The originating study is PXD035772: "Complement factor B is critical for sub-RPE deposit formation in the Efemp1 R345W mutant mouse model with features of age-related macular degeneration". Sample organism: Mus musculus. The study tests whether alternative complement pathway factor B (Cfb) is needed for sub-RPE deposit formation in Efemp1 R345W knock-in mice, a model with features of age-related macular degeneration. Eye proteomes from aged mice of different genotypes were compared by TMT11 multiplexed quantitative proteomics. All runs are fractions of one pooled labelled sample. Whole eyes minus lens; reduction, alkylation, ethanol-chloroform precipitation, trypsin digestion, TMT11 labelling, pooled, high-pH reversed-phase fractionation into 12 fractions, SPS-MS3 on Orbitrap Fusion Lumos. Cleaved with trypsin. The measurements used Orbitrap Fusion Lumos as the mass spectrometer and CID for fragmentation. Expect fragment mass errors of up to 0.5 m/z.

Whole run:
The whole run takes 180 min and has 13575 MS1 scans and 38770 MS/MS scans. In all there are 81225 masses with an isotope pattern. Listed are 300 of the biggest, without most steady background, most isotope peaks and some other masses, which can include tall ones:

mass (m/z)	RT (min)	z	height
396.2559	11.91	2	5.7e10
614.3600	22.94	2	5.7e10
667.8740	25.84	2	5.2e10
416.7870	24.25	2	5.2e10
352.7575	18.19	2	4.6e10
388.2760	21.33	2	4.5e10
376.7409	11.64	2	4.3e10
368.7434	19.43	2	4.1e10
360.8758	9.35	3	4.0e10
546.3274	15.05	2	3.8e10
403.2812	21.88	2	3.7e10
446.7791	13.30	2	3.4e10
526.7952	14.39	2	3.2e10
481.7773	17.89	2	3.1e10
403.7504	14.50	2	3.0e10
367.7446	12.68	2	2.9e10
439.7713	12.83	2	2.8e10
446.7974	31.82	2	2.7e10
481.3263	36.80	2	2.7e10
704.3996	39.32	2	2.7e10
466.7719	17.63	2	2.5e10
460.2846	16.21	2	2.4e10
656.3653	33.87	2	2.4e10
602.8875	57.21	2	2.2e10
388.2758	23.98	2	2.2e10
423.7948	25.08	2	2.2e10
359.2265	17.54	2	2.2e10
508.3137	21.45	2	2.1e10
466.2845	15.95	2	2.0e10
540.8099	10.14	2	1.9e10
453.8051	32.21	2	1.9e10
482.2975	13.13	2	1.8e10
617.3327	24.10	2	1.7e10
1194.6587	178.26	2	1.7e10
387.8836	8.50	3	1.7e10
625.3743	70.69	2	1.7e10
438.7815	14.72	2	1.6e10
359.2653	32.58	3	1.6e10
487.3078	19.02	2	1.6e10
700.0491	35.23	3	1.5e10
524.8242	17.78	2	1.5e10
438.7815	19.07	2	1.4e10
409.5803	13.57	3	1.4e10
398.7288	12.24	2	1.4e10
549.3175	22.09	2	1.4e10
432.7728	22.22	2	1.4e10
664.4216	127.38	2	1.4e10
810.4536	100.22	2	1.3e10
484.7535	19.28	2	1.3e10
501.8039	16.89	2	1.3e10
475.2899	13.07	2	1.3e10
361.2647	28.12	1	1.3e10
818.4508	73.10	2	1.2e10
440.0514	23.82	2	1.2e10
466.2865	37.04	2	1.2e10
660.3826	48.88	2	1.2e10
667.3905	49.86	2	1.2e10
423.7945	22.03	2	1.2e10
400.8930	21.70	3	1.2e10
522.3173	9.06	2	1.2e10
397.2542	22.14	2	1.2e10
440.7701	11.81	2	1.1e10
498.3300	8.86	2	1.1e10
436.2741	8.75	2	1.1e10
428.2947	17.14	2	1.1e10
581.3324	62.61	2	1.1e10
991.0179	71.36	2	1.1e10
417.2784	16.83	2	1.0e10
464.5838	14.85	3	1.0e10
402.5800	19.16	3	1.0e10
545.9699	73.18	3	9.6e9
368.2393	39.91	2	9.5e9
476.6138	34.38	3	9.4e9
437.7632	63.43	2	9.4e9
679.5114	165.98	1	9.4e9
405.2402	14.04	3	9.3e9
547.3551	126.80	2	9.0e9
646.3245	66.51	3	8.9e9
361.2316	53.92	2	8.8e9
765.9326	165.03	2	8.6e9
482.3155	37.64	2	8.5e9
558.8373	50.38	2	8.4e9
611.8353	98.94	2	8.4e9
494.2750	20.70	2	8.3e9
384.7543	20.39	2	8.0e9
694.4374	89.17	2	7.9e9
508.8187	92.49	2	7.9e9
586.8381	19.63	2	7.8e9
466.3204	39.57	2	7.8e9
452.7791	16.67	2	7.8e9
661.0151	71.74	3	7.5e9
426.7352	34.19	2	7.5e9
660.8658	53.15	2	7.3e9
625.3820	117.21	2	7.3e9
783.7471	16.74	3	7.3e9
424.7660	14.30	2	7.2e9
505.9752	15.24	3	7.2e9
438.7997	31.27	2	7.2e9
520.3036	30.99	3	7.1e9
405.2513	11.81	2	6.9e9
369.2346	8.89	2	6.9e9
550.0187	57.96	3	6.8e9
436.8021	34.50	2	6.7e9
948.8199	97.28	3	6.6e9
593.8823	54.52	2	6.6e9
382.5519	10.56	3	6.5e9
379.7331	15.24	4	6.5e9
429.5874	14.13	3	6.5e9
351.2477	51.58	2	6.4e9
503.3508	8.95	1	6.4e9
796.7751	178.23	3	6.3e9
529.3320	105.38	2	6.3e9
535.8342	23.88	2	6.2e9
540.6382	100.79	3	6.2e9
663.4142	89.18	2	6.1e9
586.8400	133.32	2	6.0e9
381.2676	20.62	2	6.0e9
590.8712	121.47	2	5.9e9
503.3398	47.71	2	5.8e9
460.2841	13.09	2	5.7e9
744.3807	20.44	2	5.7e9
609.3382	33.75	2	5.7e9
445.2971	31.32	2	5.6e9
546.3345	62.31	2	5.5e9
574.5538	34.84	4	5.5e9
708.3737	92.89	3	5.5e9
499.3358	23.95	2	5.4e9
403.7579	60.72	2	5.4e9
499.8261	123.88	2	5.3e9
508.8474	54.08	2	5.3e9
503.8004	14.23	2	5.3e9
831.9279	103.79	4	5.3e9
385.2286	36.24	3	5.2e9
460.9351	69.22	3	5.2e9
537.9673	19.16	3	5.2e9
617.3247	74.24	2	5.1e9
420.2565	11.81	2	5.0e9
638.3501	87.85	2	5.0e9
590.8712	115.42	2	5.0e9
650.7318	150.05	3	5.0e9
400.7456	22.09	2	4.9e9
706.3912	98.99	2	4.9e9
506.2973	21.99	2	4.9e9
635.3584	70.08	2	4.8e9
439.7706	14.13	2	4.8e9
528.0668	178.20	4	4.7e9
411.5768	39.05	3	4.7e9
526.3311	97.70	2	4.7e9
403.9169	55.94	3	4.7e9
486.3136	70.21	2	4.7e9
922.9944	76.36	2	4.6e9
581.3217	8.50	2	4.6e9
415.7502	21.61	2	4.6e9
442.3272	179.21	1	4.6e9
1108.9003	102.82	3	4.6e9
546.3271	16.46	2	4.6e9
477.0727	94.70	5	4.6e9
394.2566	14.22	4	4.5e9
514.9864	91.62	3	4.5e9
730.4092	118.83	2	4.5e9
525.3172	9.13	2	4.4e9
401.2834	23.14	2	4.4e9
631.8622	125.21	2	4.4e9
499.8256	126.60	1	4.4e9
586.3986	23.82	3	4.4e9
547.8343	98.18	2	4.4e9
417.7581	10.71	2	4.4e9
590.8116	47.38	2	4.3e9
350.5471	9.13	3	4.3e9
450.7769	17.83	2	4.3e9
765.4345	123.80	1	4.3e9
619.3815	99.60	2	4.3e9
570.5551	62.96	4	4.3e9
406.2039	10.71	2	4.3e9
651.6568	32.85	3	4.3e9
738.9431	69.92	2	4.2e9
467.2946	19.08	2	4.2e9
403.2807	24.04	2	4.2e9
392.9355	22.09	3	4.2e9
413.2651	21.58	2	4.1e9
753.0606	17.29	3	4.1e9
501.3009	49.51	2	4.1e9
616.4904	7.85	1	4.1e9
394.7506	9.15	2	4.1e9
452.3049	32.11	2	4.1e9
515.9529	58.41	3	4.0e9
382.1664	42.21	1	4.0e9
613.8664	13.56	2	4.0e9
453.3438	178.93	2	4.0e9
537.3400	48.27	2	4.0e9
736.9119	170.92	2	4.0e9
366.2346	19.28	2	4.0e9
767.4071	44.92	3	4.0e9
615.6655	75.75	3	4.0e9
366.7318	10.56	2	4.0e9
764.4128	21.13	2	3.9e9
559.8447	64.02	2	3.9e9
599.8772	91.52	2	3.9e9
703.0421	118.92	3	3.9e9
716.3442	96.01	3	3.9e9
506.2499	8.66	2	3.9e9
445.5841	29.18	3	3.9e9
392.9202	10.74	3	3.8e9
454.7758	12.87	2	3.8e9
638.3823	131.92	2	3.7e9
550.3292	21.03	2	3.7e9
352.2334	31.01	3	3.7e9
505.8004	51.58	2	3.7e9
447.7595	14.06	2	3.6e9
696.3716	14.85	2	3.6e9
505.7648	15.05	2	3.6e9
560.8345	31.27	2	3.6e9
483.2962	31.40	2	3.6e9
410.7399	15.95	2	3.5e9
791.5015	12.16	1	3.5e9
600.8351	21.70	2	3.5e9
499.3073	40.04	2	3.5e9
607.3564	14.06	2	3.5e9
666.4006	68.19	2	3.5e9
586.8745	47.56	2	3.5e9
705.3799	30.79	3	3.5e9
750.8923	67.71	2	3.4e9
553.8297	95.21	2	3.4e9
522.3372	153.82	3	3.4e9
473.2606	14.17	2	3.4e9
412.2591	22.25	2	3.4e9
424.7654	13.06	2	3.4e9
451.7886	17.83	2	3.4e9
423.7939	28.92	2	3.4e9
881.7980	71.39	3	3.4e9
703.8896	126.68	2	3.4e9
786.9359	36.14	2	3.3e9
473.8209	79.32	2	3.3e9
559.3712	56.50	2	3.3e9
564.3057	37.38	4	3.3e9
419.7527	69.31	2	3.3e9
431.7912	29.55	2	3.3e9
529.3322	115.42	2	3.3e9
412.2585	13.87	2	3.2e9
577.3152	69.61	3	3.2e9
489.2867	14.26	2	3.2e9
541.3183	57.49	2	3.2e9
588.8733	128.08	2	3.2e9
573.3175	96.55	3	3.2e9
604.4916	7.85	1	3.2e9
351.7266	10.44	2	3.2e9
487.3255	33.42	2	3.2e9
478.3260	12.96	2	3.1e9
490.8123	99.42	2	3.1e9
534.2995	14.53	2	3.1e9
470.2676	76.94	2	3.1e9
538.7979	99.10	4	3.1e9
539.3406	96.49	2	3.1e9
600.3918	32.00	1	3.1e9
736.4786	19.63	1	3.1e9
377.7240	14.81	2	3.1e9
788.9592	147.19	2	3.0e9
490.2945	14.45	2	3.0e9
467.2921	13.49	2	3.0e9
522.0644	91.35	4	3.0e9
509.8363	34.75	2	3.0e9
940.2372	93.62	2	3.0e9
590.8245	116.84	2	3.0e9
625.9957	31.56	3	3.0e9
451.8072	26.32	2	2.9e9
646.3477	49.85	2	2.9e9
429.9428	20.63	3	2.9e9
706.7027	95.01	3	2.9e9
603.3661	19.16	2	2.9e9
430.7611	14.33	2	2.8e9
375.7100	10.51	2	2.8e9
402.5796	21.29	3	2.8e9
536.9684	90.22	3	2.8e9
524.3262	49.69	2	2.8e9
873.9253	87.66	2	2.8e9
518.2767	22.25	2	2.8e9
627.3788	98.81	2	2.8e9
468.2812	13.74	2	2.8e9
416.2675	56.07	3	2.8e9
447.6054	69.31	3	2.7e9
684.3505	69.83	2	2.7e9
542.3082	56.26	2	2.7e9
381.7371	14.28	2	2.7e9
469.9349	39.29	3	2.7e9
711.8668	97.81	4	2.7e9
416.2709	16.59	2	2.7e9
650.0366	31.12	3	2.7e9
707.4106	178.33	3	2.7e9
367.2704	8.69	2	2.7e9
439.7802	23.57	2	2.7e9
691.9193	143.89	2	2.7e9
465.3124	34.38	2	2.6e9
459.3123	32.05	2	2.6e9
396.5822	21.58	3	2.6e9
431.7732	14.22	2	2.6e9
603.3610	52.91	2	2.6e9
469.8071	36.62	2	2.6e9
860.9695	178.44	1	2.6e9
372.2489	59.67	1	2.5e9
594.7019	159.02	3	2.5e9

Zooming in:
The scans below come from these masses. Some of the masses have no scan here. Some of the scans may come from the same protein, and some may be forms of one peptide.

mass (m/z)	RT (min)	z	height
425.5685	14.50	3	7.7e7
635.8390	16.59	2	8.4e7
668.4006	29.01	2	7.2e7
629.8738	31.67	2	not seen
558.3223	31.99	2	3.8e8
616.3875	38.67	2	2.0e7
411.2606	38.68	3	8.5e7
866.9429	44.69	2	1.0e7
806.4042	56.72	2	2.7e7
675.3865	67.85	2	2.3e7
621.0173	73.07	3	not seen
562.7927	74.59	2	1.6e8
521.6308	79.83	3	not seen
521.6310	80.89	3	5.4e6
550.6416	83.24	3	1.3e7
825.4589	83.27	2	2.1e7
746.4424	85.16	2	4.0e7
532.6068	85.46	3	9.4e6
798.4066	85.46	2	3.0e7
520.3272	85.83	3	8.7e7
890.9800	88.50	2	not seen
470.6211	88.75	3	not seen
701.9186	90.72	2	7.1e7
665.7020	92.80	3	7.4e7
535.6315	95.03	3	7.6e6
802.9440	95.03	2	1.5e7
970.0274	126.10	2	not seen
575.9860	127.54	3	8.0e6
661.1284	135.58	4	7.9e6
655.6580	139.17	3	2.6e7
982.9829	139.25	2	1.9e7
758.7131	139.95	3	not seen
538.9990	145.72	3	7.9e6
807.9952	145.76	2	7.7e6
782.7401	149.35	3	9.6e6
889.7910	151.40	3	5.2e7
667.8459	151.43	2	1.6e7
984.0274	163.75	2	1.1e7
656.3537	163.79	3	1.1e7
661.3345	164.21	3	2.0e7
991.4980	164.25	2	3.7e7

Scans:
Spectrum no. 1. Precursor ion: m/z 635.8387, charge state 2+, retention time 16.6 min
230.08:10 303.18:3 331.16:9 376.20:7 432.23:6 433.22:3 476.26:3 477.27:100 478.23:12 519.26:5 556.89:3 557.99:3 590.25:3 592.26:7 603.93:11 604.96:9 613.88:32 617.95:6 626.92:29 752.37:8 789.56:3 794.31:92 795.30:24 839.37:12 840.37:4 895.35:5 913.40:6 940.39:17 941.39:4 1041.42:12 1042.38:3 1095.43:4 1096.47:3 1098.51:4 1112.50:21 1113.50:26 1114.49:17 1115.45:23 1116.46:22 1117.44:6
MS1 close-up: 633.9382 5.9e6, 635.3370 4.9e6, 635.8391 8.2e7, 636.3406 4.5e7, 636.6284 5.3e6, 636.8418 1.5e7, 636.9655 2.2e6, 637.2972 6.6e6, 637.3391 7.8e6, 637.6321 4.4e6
Peak assignments: 477.27 -> y2, 794.31 -> b5, 626.92 -> precursor-H2O²⁺, 795.30 -> b5 13C, 940.39 -> y6, 839.37 -> y5, 478.23 -> y2 13C, 331.16 -> b1, 752.37 -> y4, 592.26 -> y3, 376.20 -> y1, 432.23 -> b2, 895.35 -> b6, 519.26 -> b3, 941.39 -> y6 13C, 840.37 -> y5 13C, 303.18 -> a1
Candidate: [TMT6plex]-TTSC[Carbamidomethyl]DTK[TMT6plex] (confident, 99%)
Source protein: C-type mannose receptor 2 (Mrc2, Q64449)

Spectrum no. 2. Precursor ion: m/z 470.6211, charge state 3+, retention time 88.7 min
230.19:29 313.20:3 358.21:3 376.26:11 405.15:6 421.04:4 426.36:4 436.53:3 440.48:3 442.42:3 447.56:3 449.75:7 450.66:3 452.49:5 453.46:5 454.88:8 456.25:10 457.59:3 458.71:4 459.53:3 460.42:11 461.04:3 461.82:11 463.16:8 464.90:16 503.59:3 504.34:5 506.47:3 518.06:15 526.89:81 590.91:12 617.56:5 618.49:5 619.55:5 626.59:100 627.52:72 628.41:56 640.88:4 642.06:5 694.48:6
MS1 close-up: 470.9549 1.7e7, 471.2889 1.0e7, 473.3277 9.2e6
Peak assignments: no assignments
Candidate: not identified

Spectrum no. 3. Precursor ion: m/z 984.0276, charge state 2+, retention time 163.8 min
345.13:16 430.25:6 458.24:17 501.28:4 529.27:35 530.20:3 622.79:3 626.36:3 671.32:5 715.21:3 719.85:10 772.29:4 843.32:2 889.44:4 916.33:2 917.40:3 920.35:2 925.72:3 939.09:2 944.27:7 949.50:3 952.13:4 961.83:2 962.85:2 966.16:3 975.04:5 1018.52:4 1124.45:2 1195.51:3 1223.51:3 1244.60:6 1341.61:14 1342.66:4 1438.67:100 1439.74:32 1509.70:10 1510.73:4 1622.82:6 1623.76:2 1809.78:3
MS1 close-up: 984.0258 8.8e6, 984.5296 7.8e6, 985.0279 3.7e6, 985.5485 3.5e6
Peak assignments: 1438.67 -> y12, 529.27 -> b3, 1439.74 -> y12 13C, 458.24 -> b2, 345.13 -> b1, 1341.61 -> y11, 1509.70 -> y13, 719.85 -> y12²⁺, 1244.60 -> y10, 1622.82 -> y14, 430.25 -> a2, 671.32 -> y11²⁺, 975.04 -> precursor-H2O²⁺, 1342.66 -> y11 13C, 889.44 -> y7, 1510.73 -> y13 13C, 501.28 -> a3, 1018.52 -> y8, 949.50 -> b7, 626.36 -> b4, 530.20 -> b3 13C, 622.79 -> y10²⁺, 1623.76 -> y14 13C
Candidate: [TMT6plex]-DLAPPPEEC[Carbamidomethyl]LQLISR (confident, 99%)
Source protein: Nuclear pore complex protein Nup88 (Nup88, Q8CEC0)

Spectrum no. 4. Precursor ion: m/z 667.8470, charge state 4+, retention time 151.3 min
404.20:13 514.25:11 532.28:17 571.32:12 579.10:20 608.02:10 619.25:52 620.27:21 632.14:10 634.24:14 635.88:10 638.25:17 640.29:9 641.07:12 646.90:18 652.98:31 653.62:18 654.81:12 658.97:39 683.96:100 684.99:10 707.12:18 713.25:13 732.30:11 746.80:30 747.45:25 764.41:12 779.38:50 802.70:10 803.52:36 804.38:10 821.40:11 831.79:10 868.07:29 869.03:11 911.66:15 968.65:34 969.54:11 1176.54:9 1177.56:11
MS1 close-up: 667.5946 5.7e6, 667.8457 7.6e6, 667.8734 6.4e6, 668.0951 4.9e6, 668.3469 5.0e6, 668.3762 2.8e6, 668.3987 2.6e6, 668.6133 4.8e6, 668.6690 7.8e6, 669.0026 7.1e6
Peak assignments: 619.25 -> y6, 803.52 -> b11²⁺, 968.65 -> b14²⁺, 746.80 -> b10²⁺, 868.07 -> b12²⁺, 620.27 -> y6 13C, 532.28 -> y5, 911.66 -> b13²⁺, 634.24 -> b8²⁺, 404.20 -> y4, 514.25 -> y5-H2O, 732.30 -> y7
Candidate: [TMT6plex]-EVVEFYRDPQLESNLSQAASR selected as M+1 (fairly confident, 90%)
Source protein: Envoplakin (Evpl, Q9D952)

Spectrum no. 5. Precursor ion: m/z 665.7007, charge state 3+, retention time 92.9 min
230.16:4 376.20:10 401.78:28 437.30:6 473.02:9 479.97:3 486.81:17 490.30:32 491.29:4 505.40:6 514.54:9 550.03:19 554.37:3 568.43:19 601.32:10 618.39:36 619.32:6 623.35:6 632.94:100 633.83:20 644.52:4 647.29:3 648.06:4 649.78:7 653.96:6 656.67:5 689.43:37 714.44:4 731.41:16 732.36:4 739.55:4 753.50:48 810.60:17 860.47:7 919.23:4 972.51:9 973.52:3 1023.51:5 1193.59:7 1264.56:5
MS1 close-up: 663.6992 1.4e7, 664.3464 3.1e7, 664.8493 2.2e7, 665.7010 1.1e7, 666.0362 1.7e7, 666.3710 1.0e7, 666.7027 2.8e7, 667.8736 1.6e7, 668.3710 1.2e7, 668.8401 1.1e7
Peak assignments: 632.94 -> b9²⁺, 753.50 -> b11²⁺, 689.43 -> b10²⁺, 618.39 -> y3, 490.30 -> y2, 401.78 -> b5²⁺, 568.43 -> b8²⁺, 810.60 -> b12²⁺, 486.81 -> b7²⁺, 731.41 -> y4, 376.20 -> y1, 601.32 -> y3-NH3, 972.51 -> b7, 860.47 -> y5, 1193.59 -> y8, 619.32 -> y3 13C, 437.30 -> b6²⁺, 1023.51 -> y6, 1264.56 -> b9, 491.29 -> y2 13C, 732.36 -> y4 13C, 714.44 -> y4-NH3, 973.52 -> b7 13C
Candidate: [TMT6plex]-RATEDAVYELQNK[TMT6plex] (confident, 99%)
Source protein: Envoplakin (Evpl, Q9D952)

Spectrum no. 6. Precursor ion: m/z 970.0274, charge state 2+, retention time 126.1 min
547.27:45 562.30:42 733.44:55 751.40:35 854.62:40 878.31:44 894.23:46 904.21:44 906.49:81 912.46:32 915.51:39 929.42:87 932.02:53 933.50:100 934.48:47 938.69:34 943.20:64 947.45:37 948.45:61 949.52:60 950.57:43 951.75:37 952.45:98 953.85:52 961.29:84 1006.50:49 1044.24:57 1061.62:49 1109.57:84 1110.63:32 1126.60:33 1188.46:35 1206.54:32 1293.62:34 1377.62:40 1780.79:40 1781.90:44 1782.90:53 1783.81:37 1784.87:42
Peak assignments: 933.50 -> y7, 961.29 -> precursor-H2O²⁺, 733.44 -> y5, 1006.50 -> b7, 1061.62 -> y8, 934.48 -> y7 13C, 547.27 -> y3, 878.31 -> b6, 562.30 -> b3, 1377.62 -> y11, 751.40 -> a5, 1293.62 -> b10, 1206.54 -> b9
Candidate: [TMT6plex]-GFQGC[Carbamidomethyl]VQSLSVNGK[TMT6plex] (fairly confident, 90%)
Source protein: Pikachurin (Egflam, Q4VBE4)

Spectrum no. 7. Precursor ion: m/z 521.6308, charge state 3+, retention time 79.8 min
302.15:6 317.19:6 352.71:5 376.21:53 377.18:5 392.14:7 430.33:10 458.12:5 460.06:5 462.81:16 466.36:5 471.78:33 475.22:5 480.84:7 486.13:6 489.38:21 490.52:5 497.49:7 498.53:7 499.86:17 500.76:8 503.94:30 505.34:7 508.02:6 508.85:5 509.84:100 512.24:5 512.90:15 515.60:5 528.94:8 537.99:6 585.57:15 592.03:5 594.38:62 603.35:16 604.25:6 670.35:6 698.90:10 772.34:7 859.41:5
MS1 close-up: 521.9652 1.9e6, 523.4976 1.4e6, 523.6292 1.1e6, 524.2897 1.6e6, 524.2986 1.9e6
Peak assignments: 594.38 -> b9²⁺, 376.21 -> y1, 471.78 -> b7-H2O²⁺, 489.38 -> y2, 603.35 -> y3, 430.33 -> b6²⁺ or b2, 528.94 -> b8-H2O²⁺, 772.34 -> b5, 480.84 -> b7²⁺, 302.15 -> y3²⁺, 604.25 -> y3 13C, 352.71 -> y4²⁺, 859.41 -> b6, 490.52 -> y2 13C, 377.18 -> y1 13C
Candidate: [TMT6plex]-EALDNSTNLK[TMT6plex] (confident, 99%)
Source protein: Tectonin beta-propeller repeat-containing protein 1 (Tecpr1, Q80VP0)

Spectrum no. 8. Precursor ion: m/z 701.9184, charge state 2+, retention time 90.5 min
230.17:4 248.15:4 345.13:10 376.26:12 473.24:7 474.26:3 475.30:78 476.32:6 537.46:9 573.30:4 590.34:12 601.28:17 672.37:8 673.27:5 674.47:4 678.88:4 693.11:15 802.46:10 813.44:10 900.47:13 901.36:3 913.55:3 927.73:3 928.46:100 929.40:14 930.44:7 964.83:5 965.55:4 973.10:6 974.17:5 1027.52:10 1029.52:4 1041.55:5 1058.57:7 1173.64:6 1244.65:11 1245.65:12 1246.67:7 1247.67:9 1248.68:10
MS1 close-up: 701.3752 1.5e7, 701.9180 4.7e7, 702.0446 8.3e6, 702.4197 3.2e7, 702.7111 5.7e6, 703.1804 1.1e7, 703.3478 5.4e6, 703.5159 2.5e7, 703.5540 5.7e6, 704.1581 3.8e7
Peak assignments: 928.46 -> b6, 475.30 -> y2, 601.28 -> b3, 693.11 -> precursor-H2O²⁺, 929.40 -> b6 13C, 900.47 -> a6, 376.26 -> y1, 590.34 -> y3, 345.13 -> b1, 1027.52 -> b7, 802.46 -> y5, 813.44 -> b5, 672.37 -> a4, 1058.57 -> y7, 473.24 -> b2, 476.32 -> y2 13C, 1041.55 -> y7-NH3, 913.55 -> y6-NH3, 474.26 -> b2 13C
Candidate: [TMT6plex]-DQQVLDVK[TMT6plex] (confident, 99%)
Source protein: SUMO-activating enzyme subunit 2 (Uba2, Q9Z1F9)

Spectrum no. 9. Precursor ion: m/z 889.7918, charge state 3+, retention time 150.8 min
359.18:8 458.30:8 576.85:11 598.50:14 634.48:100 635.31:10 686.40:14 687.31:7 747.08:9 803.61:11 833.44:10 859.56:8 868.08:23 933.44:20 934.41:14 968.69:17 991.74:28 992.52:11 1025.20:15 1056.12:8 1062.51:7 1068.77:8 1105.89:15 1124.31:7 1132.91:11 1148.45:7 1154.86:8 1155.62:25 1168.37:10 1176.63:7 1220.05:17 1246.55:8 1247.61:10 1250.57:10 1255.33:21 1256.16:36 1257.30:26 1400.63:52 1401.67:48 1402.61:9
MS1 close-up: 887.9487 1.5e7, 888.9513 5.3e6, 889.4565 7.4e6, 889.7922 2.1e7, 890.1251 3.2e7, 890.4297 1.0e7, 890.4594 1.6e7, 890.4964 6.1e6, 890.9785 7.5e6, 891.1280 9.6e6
Peak assignments: 634.48 -> b8²⁺, 1400.63 -> y13, 1401.67 -> y13 13C, 991.74 -> y17²⁺, 868.08 -> b12²⁺, 933.44 -> y9, 968.69 -> b14²⁺, 1025.20 -> b15²⁺, 1105.89 -> y19²⁺, 686.40 -> b4, 934.41 -> y9 13C, 1132.91 -> b17²⁺, 803.61 -> b11²⁺, 576.85 -> b7²⁺, 1250.57 -> b8-NH3, 1247.61 -> b20²⁺, 1168.37 -> b18²⁺, 833.44 -> b5, 747.08 -> b10²⁺, 359.18 -> b1, 1056.12 -> y18²⁺, 1154.86 -> y20²⁺, 458.30 -> b2, 1068.77 -> b16²⁺, 687.31 -> b4 13C, 1062.51 -> y10
Candidate: [TMT6plex]-EVVEFYRDPQLESNLSQAASR (confident, 99%)
Source protein: Envoplakin (Evpl, Q9D952)

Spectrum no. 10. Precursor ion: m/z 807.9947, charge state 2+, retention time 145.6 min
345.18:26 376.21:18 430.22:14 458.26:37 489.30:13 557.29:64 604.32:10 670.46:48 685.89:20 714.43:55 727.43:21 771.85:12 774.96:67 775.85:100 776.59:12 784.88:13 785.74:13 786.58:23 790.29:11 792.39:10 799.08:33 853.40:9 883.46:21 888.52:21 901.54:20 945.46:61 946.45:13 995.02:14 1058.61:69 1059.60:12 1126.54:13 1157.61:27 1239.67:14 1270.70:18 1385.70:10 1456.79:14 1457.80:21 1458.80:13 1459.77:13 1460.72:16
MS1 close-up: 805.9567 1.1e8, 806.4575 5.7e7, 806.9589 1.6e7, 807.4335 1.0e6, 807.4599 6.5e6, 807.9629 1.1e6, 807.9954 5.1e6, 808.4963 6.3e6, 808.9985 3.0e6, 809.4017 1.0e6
Peak assignments: 1058.61 -> y8, 557.29 -> b3, 945.46 -> y7, 714.43 -> y4, 670.46 -> b4, 458.26 -> b2, 799.08 -> precursor-H2O²⁺, 1157.61 -> y9, 345.18 -> b1, 883.46 -> b7-H2O, 727.43 -> b5, 888.52 -> y6, 901.54 -> b7, 376.21 -> y1, 1270.70 -> y10, 1239.67 -> b10, 430.22 -> a2, 946.45 -> y7 13C, 1126.54 -> b9, 489.30 -> y2, 1059.60 -> y8 13C
Candidate: [TMT6plex]-DLVLGSSPQLK[TMT6plex] (confident, 99%)
Source protein: Ankyrin repeat domain-containing protein SOWAHC (Sowahc, Q8C0J6)

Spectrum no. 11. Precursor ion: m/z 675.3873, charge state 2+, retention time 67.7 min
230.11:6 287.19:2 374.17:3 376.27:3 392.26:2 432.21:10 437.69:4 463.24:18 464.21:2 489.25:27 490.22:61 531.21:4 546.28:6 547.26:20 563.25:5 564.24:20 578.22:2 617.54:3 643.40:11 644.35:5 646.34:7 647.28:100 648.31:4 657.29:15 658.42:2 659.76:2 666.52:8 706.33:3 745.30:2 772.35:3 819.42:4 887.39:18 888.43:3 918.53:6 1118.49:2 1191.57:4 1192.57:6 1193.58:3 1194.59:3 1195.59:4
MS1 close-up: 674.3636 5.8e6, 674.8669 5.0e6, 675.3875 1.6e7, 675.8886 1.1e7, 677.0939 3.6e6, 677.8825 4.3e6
Peak assignments: 463.24 -> y2, 887.39 -> b6, 432.21 -> b2, 666.52 -> precursor-H2O²⁺, 918.53 -> y6, 644.35 -> b4, 819.42 -> y5, 531.21 -> b3, 888.43 -> b6 13C, 376.27 -> y1, 706.33 -> y4, 772.35 -> b5, 464.21 -> y2 13C, 578.22 -> y3
Candidate: [TMT6plex]-SDVLQDSK[TMT6plex] (confident, 99%)
Source protein: Mediator of RNA polymerase II transcription subunit 17 (Med17, Q8VCD5)

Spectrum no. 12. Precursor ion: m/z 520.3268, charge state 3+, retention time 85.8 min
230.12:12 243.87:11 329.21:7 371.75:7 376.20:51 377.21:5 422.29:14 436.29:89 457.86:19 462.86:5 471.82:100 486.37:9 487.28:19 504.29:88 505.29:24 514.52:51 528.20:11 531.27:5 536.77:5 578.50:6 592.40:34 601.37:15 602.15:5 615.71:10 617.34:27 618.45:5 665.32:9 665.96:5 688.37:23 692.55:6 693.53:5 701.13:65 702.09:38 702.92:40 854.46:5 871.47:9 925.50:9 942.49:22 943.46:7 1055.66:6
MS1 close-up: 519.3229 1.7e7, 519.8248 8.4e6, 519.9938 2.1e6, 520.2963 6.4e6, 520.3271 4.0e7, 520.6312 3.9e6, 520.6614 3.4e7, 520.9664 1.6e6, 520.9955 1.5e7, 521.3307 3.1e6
Peak assignments: 471.82 -> b7²⁺, 436.29 -> b6²⁺, 504.29 -> y2, 376.20 -> y1, 514.52 -> precursor-H2O³⁺, 592.40 -> b9²⁺, 617.34 -> y3, 505.29 -> y2 13C, 688.37 -> y4, 942.49 -> b7, 487.28 -> y7²⁺ or y2-NH3, 528.20 -> b8²⁺, 871.47 -> b6, 925.50 -> b7-NH3, 371.75 -> b5²⁺, 943.46 -> b7 13C, 1055.66 -> b8, 578.50 -> y9-H2O²⁺, 377.21 -> y1 13C, 618.45 -> y3 13C, 531.27 -> y8²⁺, 462.86 -> b7-H2O²⁺, 854.46 -> b6-NH3
Candidate: [TMT6plex]-RLSVGEAIQK[TMT6plex] (confident, 99%)
Source protein: Envoplakin (Evpl, Q9D952)

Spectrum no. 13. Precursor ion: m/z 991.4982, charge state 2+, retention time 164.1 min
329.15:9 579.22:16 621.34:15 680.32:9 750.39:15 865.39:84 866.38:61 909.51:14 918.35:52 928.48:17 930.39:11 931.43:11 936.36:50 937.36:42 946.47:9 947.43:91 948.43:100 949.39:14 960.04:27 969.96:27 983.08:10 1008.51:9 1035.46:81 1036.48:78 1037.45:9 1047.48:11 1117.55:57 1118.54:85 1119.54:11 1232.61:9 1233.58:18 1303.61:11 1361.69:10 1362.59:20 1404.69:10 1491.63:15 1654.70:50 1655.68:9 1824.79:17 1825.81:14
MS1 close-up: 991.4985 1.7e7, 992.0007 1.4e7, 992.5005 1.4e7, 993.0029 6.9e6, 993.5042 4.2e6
Peak assignments: 947.43 -> y8, 865.39 -> b5, 1035.46 -> b7, 1117.55 -> y10, 918.35 -> b6-H2O, 936.36 -> b6, 579.22 -> y4, 621.34 -> b3, 750.39 -> b4, 930.39 -> y8-NH3, 1361.69 -> y12, 1232.61 -> y11, 680.32 -> y5, 329.15 -> b1
Candidate: [TMT6plex]-VYEEDAVPGLTPC[Carbamidomethyl]RF (confident, 99%)
Source protein: Cytochrome b-c1 complex subunit 1, mitochondrial (Uqcrc1, Q9CZ13)

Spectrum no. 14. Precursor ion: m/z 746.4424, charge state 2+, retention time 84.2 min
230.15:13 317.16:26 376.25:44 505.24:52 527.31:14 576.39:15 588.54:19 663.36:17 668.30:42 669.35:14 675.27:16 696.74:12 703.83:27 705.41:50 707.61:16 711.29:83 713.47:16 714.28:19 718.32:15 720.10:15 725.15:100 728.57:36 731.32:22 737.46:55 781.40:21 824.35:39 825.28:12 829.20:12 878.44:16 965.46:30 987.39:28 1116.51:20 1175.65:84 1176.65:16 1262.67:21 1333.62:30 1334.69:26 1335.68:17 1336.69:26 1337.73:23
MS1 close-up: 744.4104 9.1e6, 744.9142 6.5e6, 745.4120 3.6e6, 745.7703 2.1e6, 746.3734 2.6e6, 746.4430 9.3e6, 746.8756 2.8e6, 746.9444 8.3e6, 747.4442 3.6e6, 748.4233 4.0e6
Peak assignments: 1175.65 -> y9, 737.46 -> precursor-H2O²⁺, 376.25 -> y1, 965.46 -> y7, 317.16 -> b1, 1116.51 -> b9, 588.54 -> y9²⁺, 663.36 -> y4, 1176.65 -> y9 13C, 878.44 -> y6, 576.39 -> y3, 527.31 -> b3
Candidate: [TMT6plex]-SPLSQSSSLK[TMT6plex] (confident, 99%)
Source protein: Envoplakin (Evpl, Q9D952)

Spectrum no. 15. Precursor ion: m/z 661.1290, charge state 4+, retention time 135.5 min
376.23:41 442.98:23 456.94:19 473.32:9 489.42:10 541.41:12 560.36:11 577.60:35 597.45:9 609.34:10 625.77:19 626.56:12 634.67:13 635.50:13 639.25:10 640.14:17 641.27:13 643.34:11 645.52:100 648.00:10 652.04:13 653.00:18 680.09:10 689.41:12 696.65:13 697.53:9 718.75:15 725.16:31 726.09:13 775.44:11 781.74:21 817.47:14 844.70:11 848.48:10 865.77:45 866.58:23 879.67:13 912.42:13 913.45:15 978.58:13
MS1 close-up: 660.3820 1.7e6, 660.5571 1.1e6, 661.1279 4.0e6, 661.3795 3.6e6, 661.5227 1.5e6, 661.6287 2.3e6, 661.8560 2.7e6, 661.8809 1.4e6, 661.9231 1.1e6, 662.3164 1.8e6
Peak assignments: 865.77 -> y14²⁺, 376.23 -> y1, 577.60 -> y14³⁺, 725.16 -> y11²⁺, 781.74 -> y12²⁺, 625.77 -> b10²⁺, 456.94 -> b6²⁺, 913.45 -> b15²⁺, 817.47 -> y5, 696.65 -> y10²⁺, 912.42 -> b6, 689.41 -> y4, 775.44 -> b5, 844.70 -> b14²⁺, 560.36 -> y3, 489.42 -> y2, 648.00 -> y9²⁺, 597.45 -> b9²⁺
Candidate: [TMT6plex]-M[Oxidation]VELGHPAIGPIQVHQEALK[TMT6plex] (confident, 99%)
Source protein: Envoplakin (Evpl, Q9D952)

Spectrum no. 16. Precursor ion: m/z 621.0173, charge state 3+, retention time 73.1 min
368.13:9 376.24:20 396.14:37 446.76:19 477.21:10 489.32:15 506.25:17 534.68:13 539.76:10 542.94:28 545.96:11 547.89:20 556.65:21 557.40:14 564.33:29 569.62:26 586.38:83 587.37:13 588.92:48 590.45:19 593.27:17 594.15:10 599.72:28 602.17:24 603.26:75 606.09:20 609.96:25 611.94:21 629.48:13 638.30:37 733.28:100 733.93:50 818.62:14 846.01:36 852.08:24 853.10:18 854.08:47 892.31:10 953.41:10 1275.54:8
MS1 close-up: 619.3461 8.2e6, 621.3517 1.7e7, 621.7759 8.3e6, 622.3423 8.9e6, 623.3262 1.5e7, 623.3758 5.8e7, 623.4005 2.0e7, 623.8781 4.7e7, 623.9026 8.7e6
Peak assignments: 586.38 -> y3, 638.30 -> b8²⁺, 564.33 -> y7²⁺, 556.65 -> b7²⁺, 376.24 -> y1, 606.09 -> b3, 547.89 -> b7-H2O²⁺, 506.25 -> b6²⁺, 489.32 -> y2, 629.48 -> b8-H2O²⁺, 587.37 -> y3 13C, 1275.54 -> b8
Candidate: [TMT6plex]-YRGQYNTYPIK[TMT6plex] (confident, 99%)
Source protein: Protein transport protein Sec61 subunit alpha isoform 1 (Sec61a1, P61620)

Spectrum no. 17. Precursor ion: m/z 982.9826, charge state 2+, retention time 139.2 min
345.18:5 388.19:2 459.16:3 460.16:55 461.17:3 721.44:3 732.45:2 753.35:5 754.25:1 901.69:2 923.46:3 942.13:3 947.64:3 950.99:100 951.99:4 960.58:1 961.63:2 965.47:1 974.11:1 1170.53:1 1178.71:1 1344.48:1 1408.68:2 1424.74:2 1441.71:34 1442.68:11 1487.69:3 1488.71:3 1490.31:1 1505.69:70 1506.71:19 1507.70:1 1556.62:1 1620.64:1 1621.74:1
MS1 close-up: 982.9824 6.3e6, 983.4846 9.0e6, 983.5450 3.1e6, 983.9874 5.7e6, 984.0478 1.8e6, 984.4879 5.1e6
Peak assignments: 1505.69 -> y14, 460.16 -> b2, 1506.71 -> y14 13C, 345.18 -> b1, 753.35 -> y14²⁺, 461.17 -> b2 13C, 1487.69 -> y14-H2O, 732.45 -> y7
Candidate: [TMT6plex]-DDPPAM[Oxidation]DFVTSAANLR (fairly confident, 90%)
Source protein: SUMO-activating enzyme subunit 2 (Uba2, Q9Z1F9)

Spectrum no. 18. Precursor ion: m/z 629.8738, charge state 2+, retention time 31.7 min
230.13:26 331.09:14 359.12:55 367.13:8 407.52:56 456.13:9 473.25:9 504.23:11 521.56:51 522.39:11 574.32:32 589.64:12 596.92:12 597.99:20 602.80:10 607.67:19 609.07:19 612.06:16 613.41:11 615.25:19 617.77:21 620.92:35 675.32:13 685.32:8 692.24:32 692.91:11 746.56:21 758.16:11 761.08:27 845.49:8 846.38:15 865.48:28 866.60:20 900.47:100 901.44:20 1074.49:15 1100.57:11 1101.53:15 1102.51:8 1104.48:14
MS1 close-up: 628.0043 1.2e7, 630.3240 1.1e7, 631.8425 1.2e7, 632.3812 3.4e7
Peak assignments: 900.47 -> y6, 359.12 -> b1, 620.92 -> precursor-H2O²⁺, 574.32 -> y3, 865.48 -> b6-H2O, 901.44 -> y6 13C, 331.09 -> a1, 675.32 -> y4, 456.13 -> b2, 685.32 -> b4
Candidate: [TMT6plex]-EPQTPTK[TMT6plex] (fairly confident, 85%)
Source protein: Nuclear pore complex protein Nup88 (Nup88, Q8CEC0)

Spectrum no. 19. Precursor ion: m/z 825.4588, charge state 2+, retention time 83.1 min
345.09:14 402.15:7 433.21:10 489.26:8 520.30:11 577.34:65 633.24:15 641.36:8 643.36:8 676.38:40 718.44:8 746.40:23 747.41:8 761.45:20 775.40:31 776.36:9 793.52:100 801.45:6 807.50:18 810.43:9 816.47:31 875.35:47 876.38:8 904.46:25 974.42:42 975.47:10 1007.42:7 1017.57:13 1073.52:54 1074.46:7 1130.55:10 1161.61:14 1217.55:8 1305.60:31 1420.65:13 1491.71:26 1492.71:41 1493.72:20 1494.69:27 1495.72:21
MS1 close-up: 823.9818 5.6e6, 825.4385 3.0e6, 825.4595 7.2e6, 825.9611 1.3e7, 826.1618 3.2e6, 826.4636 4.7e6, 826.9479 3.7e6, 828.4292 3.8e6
Peak assignments: 577.34 -> y4, 1073.52 -> b9, 875.35 -> b7, 974.42 -> b8, 676.38 -> y5, 816.47 -> precursor-H2O²⁺, 775.40 -> y6, 1305.60 -> y12, 904.46 -> y7, 746.40 -> b6, 633.24 -> b5, 345.09 -> b1, 1161.61 -> y10, 1017.57 -> y8, 520.30 -> y3, 433.21 -> y2, 975.47 -> b8 13C, 1130.55 -> b10, 776.36 -> y6 13C, 1217.55 -> b11, 876.38 -> b7 13C, 747.41 -> b6 13C, 489.26 -> b3, 1074.46 -> b9 13C, 402.15 -> b2
Candidate: [TMT6plex]-DGSGSIEVVGSGK[TMT6plex] (confident, 99%)
Source protein: Interferon-activable protein 204 (Ifi204, P0DOV2)

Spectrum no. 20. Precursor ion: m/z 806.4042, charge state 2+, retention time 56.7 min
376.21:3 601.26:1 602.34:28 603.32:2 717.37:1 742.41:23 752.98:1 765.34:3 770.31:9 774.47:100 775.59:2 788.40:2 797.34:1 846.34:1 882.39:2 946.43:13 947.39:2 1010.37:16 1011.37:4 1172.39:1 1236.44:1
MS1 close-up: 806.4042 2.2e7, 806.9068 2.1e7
Peak assignments: 602.34 -> y3, 1010.37 -> b6, 1011.37 -> b6 13C, 376.21 -> y1, 603.32 -> y3 13C, 717.37 -> y4, 1236.44 -> b8
Candidate: [TMT6plex]-M[Oxidation]LM[Oxidation]EEDPEK[TMT6plex] (confident, 99%)
Source protein: NADPH-dependent 3-demethoxyubiquinone 3-hydroxylase, mitochondrial (Coq7, P97478)

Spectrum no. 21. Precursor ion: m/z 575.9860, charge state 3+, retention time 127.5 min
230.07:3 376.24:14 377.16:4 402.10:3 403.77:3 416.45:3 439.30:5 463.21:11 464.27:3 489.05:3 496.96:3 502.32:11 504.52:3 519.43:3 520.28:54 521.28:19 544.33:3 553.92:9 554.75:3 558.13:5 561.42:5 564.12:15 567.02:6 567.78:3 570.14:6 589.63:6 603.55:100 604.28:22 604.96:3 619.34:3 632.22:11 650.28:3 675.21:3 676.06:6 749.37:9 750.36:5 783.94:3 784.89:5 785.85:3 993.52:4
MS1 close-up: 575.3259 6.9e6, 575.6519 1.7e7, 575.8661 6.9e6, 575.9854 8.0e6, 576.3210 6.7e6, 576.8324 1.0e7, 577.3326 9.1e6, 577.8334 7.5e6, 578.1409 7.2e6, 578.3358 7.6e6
Peak assignments: 603.55 -> b9²⁺, 520.28 -> y3, 521.28 -> y3 13C, 376.24 -> y1, 632.22 -> b3-H2O or b10²⁺, 502.32 -> y3-H2O, 463.21 -> y2, 749.37 -> b4, 553.92 -> b8²⁺, 750.36 -> b4 13C, 439.30 -> b6²⁺, 377.16 -> y1 13C, 650.28 -> b3, 464.27 -> y2 13C, 675.21 -> b11²⁺, 619.34 -> y4, 496.96 -> b7²⁺
Candidate: [TMT6plex]-C[Carbamidomethyl]FIVGADNVGSK[TMT6plex] selected as M+1 (fairly confident, 90%); [TMT6plex]-QYLDEDMLLK[TMT6plex] (doubtful, 5%)
More than one sequence is compatible with the scan.
Source protein: Large ribosomal subunit protein uL10 (Rplp0, P14869)

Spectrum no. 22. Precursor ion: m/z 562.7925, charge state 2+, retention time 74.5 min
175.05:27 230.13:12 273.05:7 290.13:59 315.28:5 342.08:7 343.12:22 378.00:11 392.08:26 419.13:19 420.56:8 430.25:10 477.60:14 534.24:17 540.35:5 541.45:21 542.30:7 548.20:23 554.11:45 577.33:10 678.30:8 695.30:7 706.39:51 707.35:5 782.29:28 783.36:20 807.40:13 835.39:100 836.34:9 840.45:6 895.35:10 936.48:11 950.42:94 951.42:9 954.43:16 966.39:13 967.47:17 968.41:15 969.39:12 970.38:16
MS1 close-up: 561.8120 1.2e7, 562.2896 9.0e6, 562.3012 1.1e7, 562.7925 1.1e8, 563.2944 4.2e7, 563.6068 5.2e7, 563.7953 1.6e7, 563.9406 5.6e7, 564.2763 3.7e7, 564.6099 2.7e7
Peak assignments: 835.39 -> b5, 950.42 -> b6, 290.13 -> y2, 706.39 -> b4, 554.11 -> precursor-H2O²⁺, 782.29 -> y6, 175.05 -> y1, 392.08 -> y6²⁺, 548.20 -> y4, 343.12 -> b1, 419.13 -> y3, 807.40 -> a5, 577.33 -> b3, 430.25 -> b2, 836.34 -> b5 13C, 951.42 -> b6 13C, 273.05 -> y2-NH3, 695.30 -> y5, 315.28 -> a1, 707.35 -> b4 13C
Candidate: [TMT6plex]-LSFEEDR (confident, 99%)
Source protein: Envoplakin (Evpl, Q9D952) (or a close relative)

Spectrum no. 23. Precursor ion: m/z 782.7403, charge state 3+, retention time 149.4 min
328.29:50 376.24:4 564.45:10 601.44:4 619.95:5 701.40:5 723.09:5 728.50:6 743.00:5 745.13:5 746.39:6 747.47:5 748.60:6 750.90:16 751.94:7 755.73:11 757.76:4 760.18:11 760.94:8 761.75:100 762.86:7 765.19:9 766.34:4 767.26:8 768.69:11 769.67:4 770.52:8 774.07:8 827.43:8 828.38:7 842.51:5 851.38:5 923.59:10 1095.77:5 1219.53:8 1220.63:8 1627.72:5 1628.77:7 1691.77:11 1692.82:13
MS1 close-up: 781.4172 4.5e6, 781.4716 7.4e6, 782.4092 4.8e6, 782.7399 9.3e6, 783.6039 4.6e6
Peak assignments: 328.29 -> y6²⁺, 1692.82 -> b12 13C, 760.18 -> y13²⁺, 1691.77 -> b12, 564.45 -> y10²⁺, 770.52 -> y7, 1219.53 -> b8, 827.43 -> b5
Candidate: [TMT6plex]-ILQQDW[Trp->Kynurenin]SDLM[Oxidation]PDPAGVRR (doubtful, 30%); [TMT6plex]-ILQQDW[Trp->Kynurenin]SDLMP[Oxidation]DPAGVRR (doubtful, 10%)
Positional isomers that this scan does not fully resolve.
Source protein: Envoplakin (Evpl, Q9D952), if the peptide is right

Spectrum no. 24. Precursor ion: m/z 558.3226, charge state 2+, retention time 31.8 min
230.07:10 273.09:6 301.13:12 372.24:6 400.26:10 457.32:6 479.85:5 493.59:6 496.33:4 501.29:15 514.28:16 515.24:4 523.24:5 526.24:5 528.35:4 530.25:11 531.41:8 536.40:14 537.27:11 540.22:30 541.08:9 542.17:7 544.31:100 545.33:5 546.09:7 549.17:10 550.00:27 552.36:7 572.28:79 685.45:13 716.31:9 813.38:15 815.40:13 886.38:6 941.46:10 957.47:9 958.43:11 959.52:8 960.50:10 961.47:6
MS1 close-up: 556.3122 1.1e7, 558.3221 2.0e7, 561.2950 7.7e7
Peak assignments: 544.31 -> y4, 572.28 -> b4, 813.38 -> b6, 815.40 -> y7, 685.45 -> b5, 301.13 -> b1, 549.17 -> precursor-H2O²⁺, 941.46 -> b7, 400.26 -> b2, 716.31 -> y6, 457.32 -> b3, 372.24 -> a2, 526.24 -> y4-H2O, 545.33 -> y4 13C
Candidate: [TMT6plex]-AVGDLQQR (confident, 99%)
Source protein: Envoplakin (Evpl, Q9D952)

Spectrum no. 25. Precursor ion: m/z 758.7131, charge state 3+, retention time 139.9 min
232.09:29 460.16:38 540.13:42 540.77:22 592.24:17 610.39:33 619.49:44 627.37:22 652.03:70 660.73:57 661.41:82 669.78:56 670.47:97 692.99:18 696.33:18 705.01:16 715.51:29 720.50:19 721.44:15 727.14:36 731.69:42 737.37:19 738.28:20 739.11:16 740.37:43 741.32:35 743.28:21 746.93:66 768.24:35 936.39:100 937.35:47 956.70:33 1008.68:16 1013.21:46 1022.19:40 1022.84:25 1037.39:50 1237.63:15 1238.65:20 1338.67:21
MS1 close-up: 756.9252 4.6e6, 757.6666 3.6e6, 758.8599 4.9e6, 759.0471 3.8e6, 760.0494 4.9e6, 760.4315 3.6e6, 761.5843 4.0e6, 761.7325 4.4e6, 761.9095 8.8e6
Peak assignments: 936.39 -> y8, 669.78 -> b11²⁺, 1037.39 -> y9, 937.35 -> y8 13C, 619.49 -> b10²⁺, 740.37 -> y6, 540.13 -> b8²⁺, 1022.19 -> b17²⁺, 460.16 -> y4, 768.24 -> b13²⁺, 610.39 -> b4-NH3 or b10-H2O²⁺, 232.09 -> y2, 627.37 -> b4, 1338.67 -> b11, 696.33 -> b5-H2O, 1237.63 -> b10
Candidate: [TMT6plex]-NALVSHLDGTTPVC[Trioxidation]EDIGR (tentative, 40%)
Source protein: Cytochrome b-c1 complex subunit 1, mitochondrial (Uqcrc1, Q9CZ13), if the peptide is right

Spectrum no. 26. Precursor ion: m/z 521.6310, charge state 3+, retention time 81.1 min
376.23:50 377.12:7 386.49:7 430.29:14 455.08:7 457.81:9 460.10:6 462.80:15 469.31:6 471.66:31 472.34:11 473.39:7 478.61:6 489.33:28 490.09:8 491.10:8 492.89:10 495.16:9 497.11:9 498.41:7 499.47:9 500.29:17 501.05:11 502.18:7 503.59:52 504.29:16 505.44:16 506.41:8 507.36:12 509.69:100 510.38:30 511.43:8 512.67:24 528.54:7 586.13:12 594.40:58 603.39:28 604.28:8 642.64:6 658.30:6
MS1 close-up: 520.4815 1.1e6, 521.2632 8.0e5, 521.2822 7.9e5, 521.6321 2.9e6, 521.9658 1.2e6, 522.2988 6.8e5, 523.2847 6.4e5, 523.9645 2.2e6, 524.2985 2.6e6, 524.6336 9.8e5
The same precursor as scan 7. Shared peaks include that scan's b9²⁺, y1, y2 and y3.
Peak assignments: 594.40 -> b9²⁺, 376.23 -> y1, 471.66 -> b7-H2O²⁺, 603.39 -> y3, 489.33 -> y2, 430.29 -> b2 or b6²⁺, 604.28 -> y3 13C, 377.12 -> y1 13C, 658.30 -> b4
Candidate: [TMT6plex]-EALDNSTNLK[TMT6plex] (confident, 99%)
Source protein: Tectonin beta-propeller repeat-containing protein 1 (Tecpr1, Q80VP0)

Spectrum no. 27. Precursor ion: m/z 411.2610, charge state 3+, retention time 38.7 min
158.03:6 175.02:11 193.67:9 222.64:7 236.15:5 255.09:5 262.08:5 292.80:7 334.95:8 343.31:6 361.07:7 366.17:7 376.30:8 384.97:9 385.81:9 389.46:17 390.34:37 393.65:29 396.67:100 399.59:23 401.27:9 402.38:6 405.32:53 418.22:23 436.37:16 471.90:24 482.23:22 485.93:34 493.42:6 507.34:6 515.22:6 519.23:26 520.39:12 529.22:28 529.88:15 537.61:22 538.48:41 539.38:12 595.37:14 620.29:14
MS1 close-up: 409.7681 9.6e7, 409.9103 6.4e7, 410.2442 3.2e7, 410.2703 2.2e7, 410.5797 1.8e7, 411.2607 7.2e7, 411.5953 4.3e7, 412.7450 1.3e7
Peak assignments: 405.32 -> precursor-H2O³⁺, 485.93 -> b7²⁺, 529.22 -> b8²⁺, 519.23 -> y5, 418.22 -> y4, 436.37 -> b6²⁺, 595.37 -> b3-NH3, 620.29 -> y6, 175.02 -> y1, 193.67 -> b1²⁺, 361.07 -> y3, 158.03 -> y1-NH3, 262.08 -> y2
Candidate: [TMT6plex]-RLLTTGVSR (confident, 99%)
Source protein: Coronin-2B (Coro2b, Q8BH44)

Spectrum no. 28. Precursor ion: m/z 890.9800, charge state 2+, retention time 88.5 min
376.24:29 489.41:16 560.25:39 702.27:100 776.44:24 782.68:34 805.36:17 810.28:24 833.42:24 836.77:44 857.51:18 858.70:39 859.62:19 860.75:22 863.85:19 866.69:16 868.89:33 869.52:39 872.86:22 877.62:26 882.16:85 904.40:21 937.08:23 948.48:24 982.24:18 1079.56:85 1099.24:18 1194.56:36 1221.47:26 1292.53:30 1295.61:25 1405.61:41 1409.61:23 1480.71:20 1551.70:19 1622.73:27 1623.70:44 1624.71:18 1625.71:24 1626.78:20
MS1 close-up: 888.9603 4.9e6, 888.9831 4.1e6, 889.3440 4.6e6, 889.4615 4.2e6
Peak assignments: 702.27 -> b5, 1079.56 -> y8, 882.16 -> precursor-H2O²⁺, 1405.61 -> b12, 560.25 -> y3, 1194.56 -> y9, 1292.53 -> b11, 376.24 -> y1, 1221.47 -> b10, 877.62 -> y6, 1295.61 -> y10, 833.42 -> b6, 948.48 -> y7, 776.44 -> y5, 1409.61 -> y11, 904.40 -> b7, 1480.71 -> y12, 805.36 -> a6, 489.41 -> y2
Candidate: [TMT6plex]-AANTDMATSEALK[TMT6plex] (confident, 99%)
Source protein: Dynamin-1-like protein (Dnm1l, Q8K1M6)

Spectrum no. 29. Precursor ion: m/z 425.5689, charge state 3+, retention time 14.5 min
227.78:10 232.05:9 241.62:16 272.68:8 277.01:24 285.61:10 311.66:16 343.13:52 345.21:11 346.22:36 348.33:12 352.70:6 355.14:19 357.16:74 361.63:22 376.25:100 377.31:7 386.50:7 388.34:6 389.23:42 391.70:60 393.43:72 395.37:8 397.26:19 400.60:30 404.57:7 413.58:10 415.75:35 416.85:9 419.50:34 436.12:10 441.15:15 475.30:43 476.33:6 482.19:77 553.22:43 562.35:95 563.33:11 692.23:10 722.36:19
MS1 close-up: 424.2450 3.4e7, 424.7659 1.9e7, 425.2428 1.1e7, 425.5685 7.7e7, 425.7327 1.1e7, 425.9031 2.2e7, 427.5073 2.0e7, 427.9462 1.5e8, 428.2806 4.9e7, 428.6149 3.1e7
Peak assignments: 376.25 -> y1, 562.35 -> y3, 482.19 -> b2, 357.16 -> b4²⁺, 553.22 -> b3, 475.30 -> y2, 419.50 -> precursor-H2O³⁺, 400.60 -> b5²⁺, 277.01 -> b3²⁺, 361.63 -> y4²⁺, 722.36 -> y4, 397.26 -> y5²⁺, 241.62 -> b2²⁺, 441.15 -> b6-H2O²⁺, 348.33 -> b4-H2O²⁺, 345.21 -> b1, 563.33 -> y3 13C, 377.31 -> y1 13C, 352.70 -> y4-H2O²⁺, 388.34 -> y5-H2O²⁺, 476.33 -> y2 13C
Candidate: [TMT6plex]-DHAC[Carbamidomethyl]SVK[TMT6plex] (confident, 99%)
Source protein: Prostacyclin synthase (Ptgis, O35074)

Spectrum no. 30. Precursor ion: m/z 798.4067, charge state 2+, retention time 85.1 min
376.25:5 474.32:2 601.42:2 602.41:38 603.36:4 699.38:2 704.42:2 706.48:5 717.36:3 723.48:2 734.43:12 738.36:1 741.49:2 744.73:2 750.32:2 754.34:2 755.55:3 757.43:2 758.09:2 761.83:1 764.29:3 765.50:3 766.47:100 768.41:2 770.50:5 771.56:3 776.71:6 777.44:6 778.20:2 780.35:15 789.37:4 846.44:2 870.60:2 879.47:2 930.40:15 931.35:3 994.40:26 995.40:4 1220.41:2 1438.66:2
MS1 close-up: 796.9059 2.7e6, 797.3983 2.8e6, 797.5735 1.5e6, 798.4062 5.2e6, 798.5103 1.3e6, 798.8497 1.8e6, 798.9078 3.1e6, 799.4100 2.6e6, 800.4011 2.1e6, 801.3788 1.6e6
Compared with scan 20, the neutral mass is about 15.99 Da lighter. Shared peaks include that scan's y1, y3 and y4. Shifted by that mass: that scan's b6 to 994.40, b8 to 1220.41.
Peak assignments: 602.41 -> y3, 994.40 -> b6, 376.25 -> y1, 995.40 -> b6 13C, 789.37 -> precursor-H2O²⁺, 717.36 -> y4, 1220.41 -> b8, 750.32 -> b4, 879.47 -> b5, 699.38 -> y4-H2O
Candidate: [TMT6plex]-MLM[Oxidation]EEDPEK[TMT6plex] (fairly confident, 90%); [TMT6plex]-M[Oxidation]LMEEDPEK[TMT6plex] (doubtful, 10%)
Positional isomers that this scan does not fully resolve.
Source protein: NADPH-dependent 3-demethoxyubiquinone 3-hydroxylase, mitochondrial (Coq7, P97478)

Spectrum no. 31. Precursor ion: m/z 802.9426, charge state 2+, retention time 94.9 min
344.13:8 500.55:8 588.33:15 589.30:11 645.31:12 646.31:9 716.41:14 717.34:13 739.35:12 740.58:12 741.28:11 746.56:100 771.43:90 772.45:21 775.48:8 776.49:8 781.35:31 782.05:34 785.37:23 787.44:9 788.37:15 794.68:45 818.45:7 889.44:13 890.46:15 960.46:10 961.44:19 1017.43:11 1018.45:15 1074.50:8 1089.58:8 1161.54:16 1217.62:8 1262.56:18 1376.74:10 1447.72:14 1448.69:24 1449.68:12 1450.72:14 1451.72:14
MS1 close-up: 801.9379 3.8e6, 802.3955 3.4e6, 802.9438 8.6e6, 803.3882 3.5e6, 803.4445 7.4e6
Peak assignments: 588.33 -> y5, 716.41 -> b5, 889.44 -> y8, 717.34 -> y6, 645.31 -> b4, 1017.43 -> b8, 960.46 -> y9, 787.44 -> b6, 344.13 -> b1, 818.45 -> y7
Candidate: [TMT6plex]-NTSLAATEAQLTR (confident, 99%)
Source protein: X-linked retinitis pigmentosa GTPase regulator-interacting protein 1 (Rpgrip1, Q9EPQ2)

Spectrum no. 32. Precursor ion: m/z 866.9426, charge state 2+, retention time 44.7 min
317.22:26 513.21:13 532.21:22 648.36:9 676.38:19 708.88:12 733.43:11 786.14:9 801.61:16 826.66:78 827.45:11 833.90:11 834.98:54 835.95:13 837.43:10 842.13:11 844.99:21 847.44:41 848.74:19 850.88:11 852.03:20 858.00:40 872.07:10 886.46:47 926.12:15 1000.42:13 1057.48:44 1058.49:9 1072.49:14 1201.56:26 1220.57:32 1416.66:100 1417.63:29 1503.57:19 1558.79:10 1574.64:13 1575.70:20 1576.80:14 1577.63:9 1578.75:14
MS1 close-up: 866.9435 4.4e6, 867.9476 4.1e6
Peak assignments: 1416.66 -> y13, 886.46 -> y8, 1057.48 -> y10, 847.44 -> b6, 858.00 -> precursor-H2O²⁺, 1220.57 -> y11, 1417.63 -> y13 13C, 1201.56 -> b9, 317.22 -> b1, 532.21 -> y5, 676.38 -> b4, 1072.49 -> b8, 1000.42 -> y9, 513.21 -> b3, 708.88 -> y13²⁺, 733.43 -> b5, 1558.79 -> b13, 648.36 -> a4, 1058.49 -> y10 13C
Candidate: [TMT6plex]-SPVYGNPQETAQGR (confident, 99%)
Source protein: Sorting nexin 25 (Snx25, E9Q1K0)

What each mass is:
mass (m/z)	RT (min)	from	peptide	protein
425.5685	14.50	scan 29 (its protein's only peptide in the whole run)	[TMT6plex]-DHAC[Carbamidomethyl]SVK[TMT6plex]	Ptgis (rests on one peptide)
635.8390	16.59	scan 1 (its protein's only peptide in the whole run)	[TMT6plex]-TTSC[Carbamidomethyl]DTK[TMT6plex]	Mrc2 (rests on one peptide)
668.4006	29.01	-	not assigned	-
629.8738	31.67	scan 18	[TMT6plex]-EPQTPTK[TMT6plex]	Nup88
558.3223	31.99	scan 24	[TMT6plex]-AVGDLQQR	Evpl
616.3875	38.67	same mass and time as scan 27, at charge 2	[TMT6plex]-RLLTTGVSR	Coro2b
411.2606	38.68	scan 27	[TMT6plex]-RLLTTGVSR	Coro2b
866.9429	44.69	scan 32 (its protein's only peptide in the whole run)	[TMT6plex]-SPVYGNPQETAQGR	Snx25 (rests on one peptide)
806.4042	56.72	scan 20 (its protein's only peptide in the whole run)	[TMT6plex]-M[Oxidation]LM[Oxidation]EEDPEK[TMT6plex]	Coq7 (rests on one peptide)
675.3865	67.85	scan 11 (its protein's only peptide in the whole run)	[TMT6plex]-SDVLQDSK[TMT6plex]	Med17 (rests on one peptide)
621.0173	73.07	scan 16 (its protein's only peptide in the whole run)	[TMT6plex]-YRGQYNTYPIK[TMT6plex]	Sec61a1 (rests on one peptide)
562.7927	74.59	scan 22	[TMT6plex]-LSFEEDR	Evpl (or a close relative)
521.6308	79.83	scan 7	[TMT6plex]-EALDNSTNLK[TMT6plex]	Tecpr1
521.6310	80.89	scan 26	[TMT6plex]-EALDNSTNLK[TMT6plex]	Tecpr1
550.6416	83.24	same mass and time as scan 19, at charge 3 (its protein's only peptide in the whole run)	[TMT6plex]-DGSGSIEVVGSGK[TMT6plex]	Ifi204 (rests on one peptide)
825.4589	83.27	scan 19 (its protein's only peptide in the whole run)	[TMT6plex]-DGSGSIEVVGSGK[TMT6plex]	Ifi204 (rests on one peptide)
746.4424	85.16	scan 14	[TMT6plex]-SPLSQSSSLK[TMT6plex]	Evpl
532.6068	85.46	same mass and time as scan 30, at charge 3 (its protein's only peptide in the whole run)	[TMT6plex]-MLM[Oxidation]EEDPEK[TMT6plex] (site uncertain)	Coq7 (rests on one peptide)
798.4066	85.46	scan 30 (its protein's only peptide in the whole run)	[TMT6plex]-MLM[Oxidation]EEDPEK[TMT6plex] (site uncertain)	Coq7 (rests on one peptide)
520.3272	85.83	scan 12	[TMT6plex]-RLSVGEAIQK[TMT6plex]	Evpl
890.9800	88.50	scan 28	[TMT6plex]-AANTDMATSEALK[TMT6plex]	Dnm1l
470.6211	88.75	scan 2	not assigned	-
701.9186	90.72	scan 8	[TMT6plex]-DQQVLDVK[TMT6plex]	Uba2
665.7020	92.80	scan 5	[TMT6plex]-RATEDAVYELQNK[TMT6plex]	Evpl
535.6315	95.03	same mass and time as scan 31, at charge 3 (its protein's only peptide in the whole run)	[TMT6plex]-NTSLAATEAQLTR	Rpgrip1 (rests on one peptide)
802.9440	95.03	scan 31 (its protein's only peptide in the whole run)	[TMT6plex]-NTSLAATEAQLTR	Rpgrip1 (rests on one peptide)
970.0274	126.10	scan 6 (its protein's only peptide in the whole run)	[TMT6plex]-GFQGC[Carbamidomethyl]VQSLSVNGK[TMT6plex]	Egflam (rests on one peptide)
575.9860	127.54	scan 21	[TMT6plex]-C[Carbamidomethyl]FIVGADNVGSK[TMT6plex] selected as M+1	Rplp0
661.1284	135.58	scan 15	[TMT6plex]-M[Oxidation]VELGHPAIGPIQVHQEALK[TMT6plex]	Evpl
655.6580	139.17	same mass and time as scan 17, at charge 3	[TMT6plex]-DDPPAM[Oxidation]DFVTSAANLR	Uba2
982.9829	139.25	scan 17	[TMT6plex]-DDPPAM[Oxidation]DFVTSAANLR	Uba2
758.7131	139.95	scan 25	[TMT6plex]-NALVSHLDGTTPVC[Trioxidation]EDIGR (only a guess)	Uqcrc1, if the peptide is right
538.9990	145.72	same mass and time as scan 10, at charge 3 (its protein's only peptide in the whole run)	[TMT6plex]-DLVLGSSPQLK[TMT6plex]	Sowahc (rests on one peptide)
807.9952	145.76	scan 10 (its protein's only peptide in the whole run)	[TMT6plex]-DLVLGSSPQLK[TMT6plex]	Sowahc (rests on one peptide)
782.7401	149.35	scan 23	[TMT6plex]-ILQQDW[Trp->Kynurenin]SDLM[Oxidation]PDPAGVRR (only a guess)	Evpl, if the peptide is right
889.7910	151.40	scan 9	[TMT6plex]-EVVEFYRDPQLESNLSQAASR	Evpl
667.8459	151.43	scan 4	[TMT6plex]-EVVEFYRDPQLESNLSQAASR selected as M+1	Evpl
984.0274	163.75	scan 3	[TMT6plex]-DLAPPPEEC[Carbamidomethyl]LQLISR	Nup88
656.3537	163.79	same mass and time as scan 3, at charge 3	[TMT6plex]-DLAPPPEEC[Carbamidomethyl]LQLISR	Nup88
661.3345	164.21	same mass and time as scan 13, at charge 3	[TMT6plex]-VYEEDAVPGLTPC[Carbamidomethyl]RF	Uqcrc1
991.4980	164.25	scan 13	[TMT6plex]-VYEEDAVPGLTPC[Carbamidomethyl]RF	Uqcrc1

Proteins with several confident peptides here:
- Scans 3 and 18: 2 peptides of Nuclear pore complex protein Nup88 (Nup88, Q8CEC0). These scans cover residues 206-212 and 559-573 of its 753 residues.
- Scans 4, 5, 9, 12, 14, 15, 22 and 24: 7 peptides of Envoplakin (Evpl, Q9D952). These scans cover residues 293-312, 391-398, 551-560, 959-979, 1346-1358, 1424-1430 and 1915-1924 of its 2035 residues. 1 of the peptides could also come from a close relative. Scan 23 may belong here too.
- Scans 8 and 17: 2 peptides of SUMO-activating enzyme subunit 2 (Uba2, Q9Z1F9). These scans cover residues 307-314 and 345-360 of its 638 residues.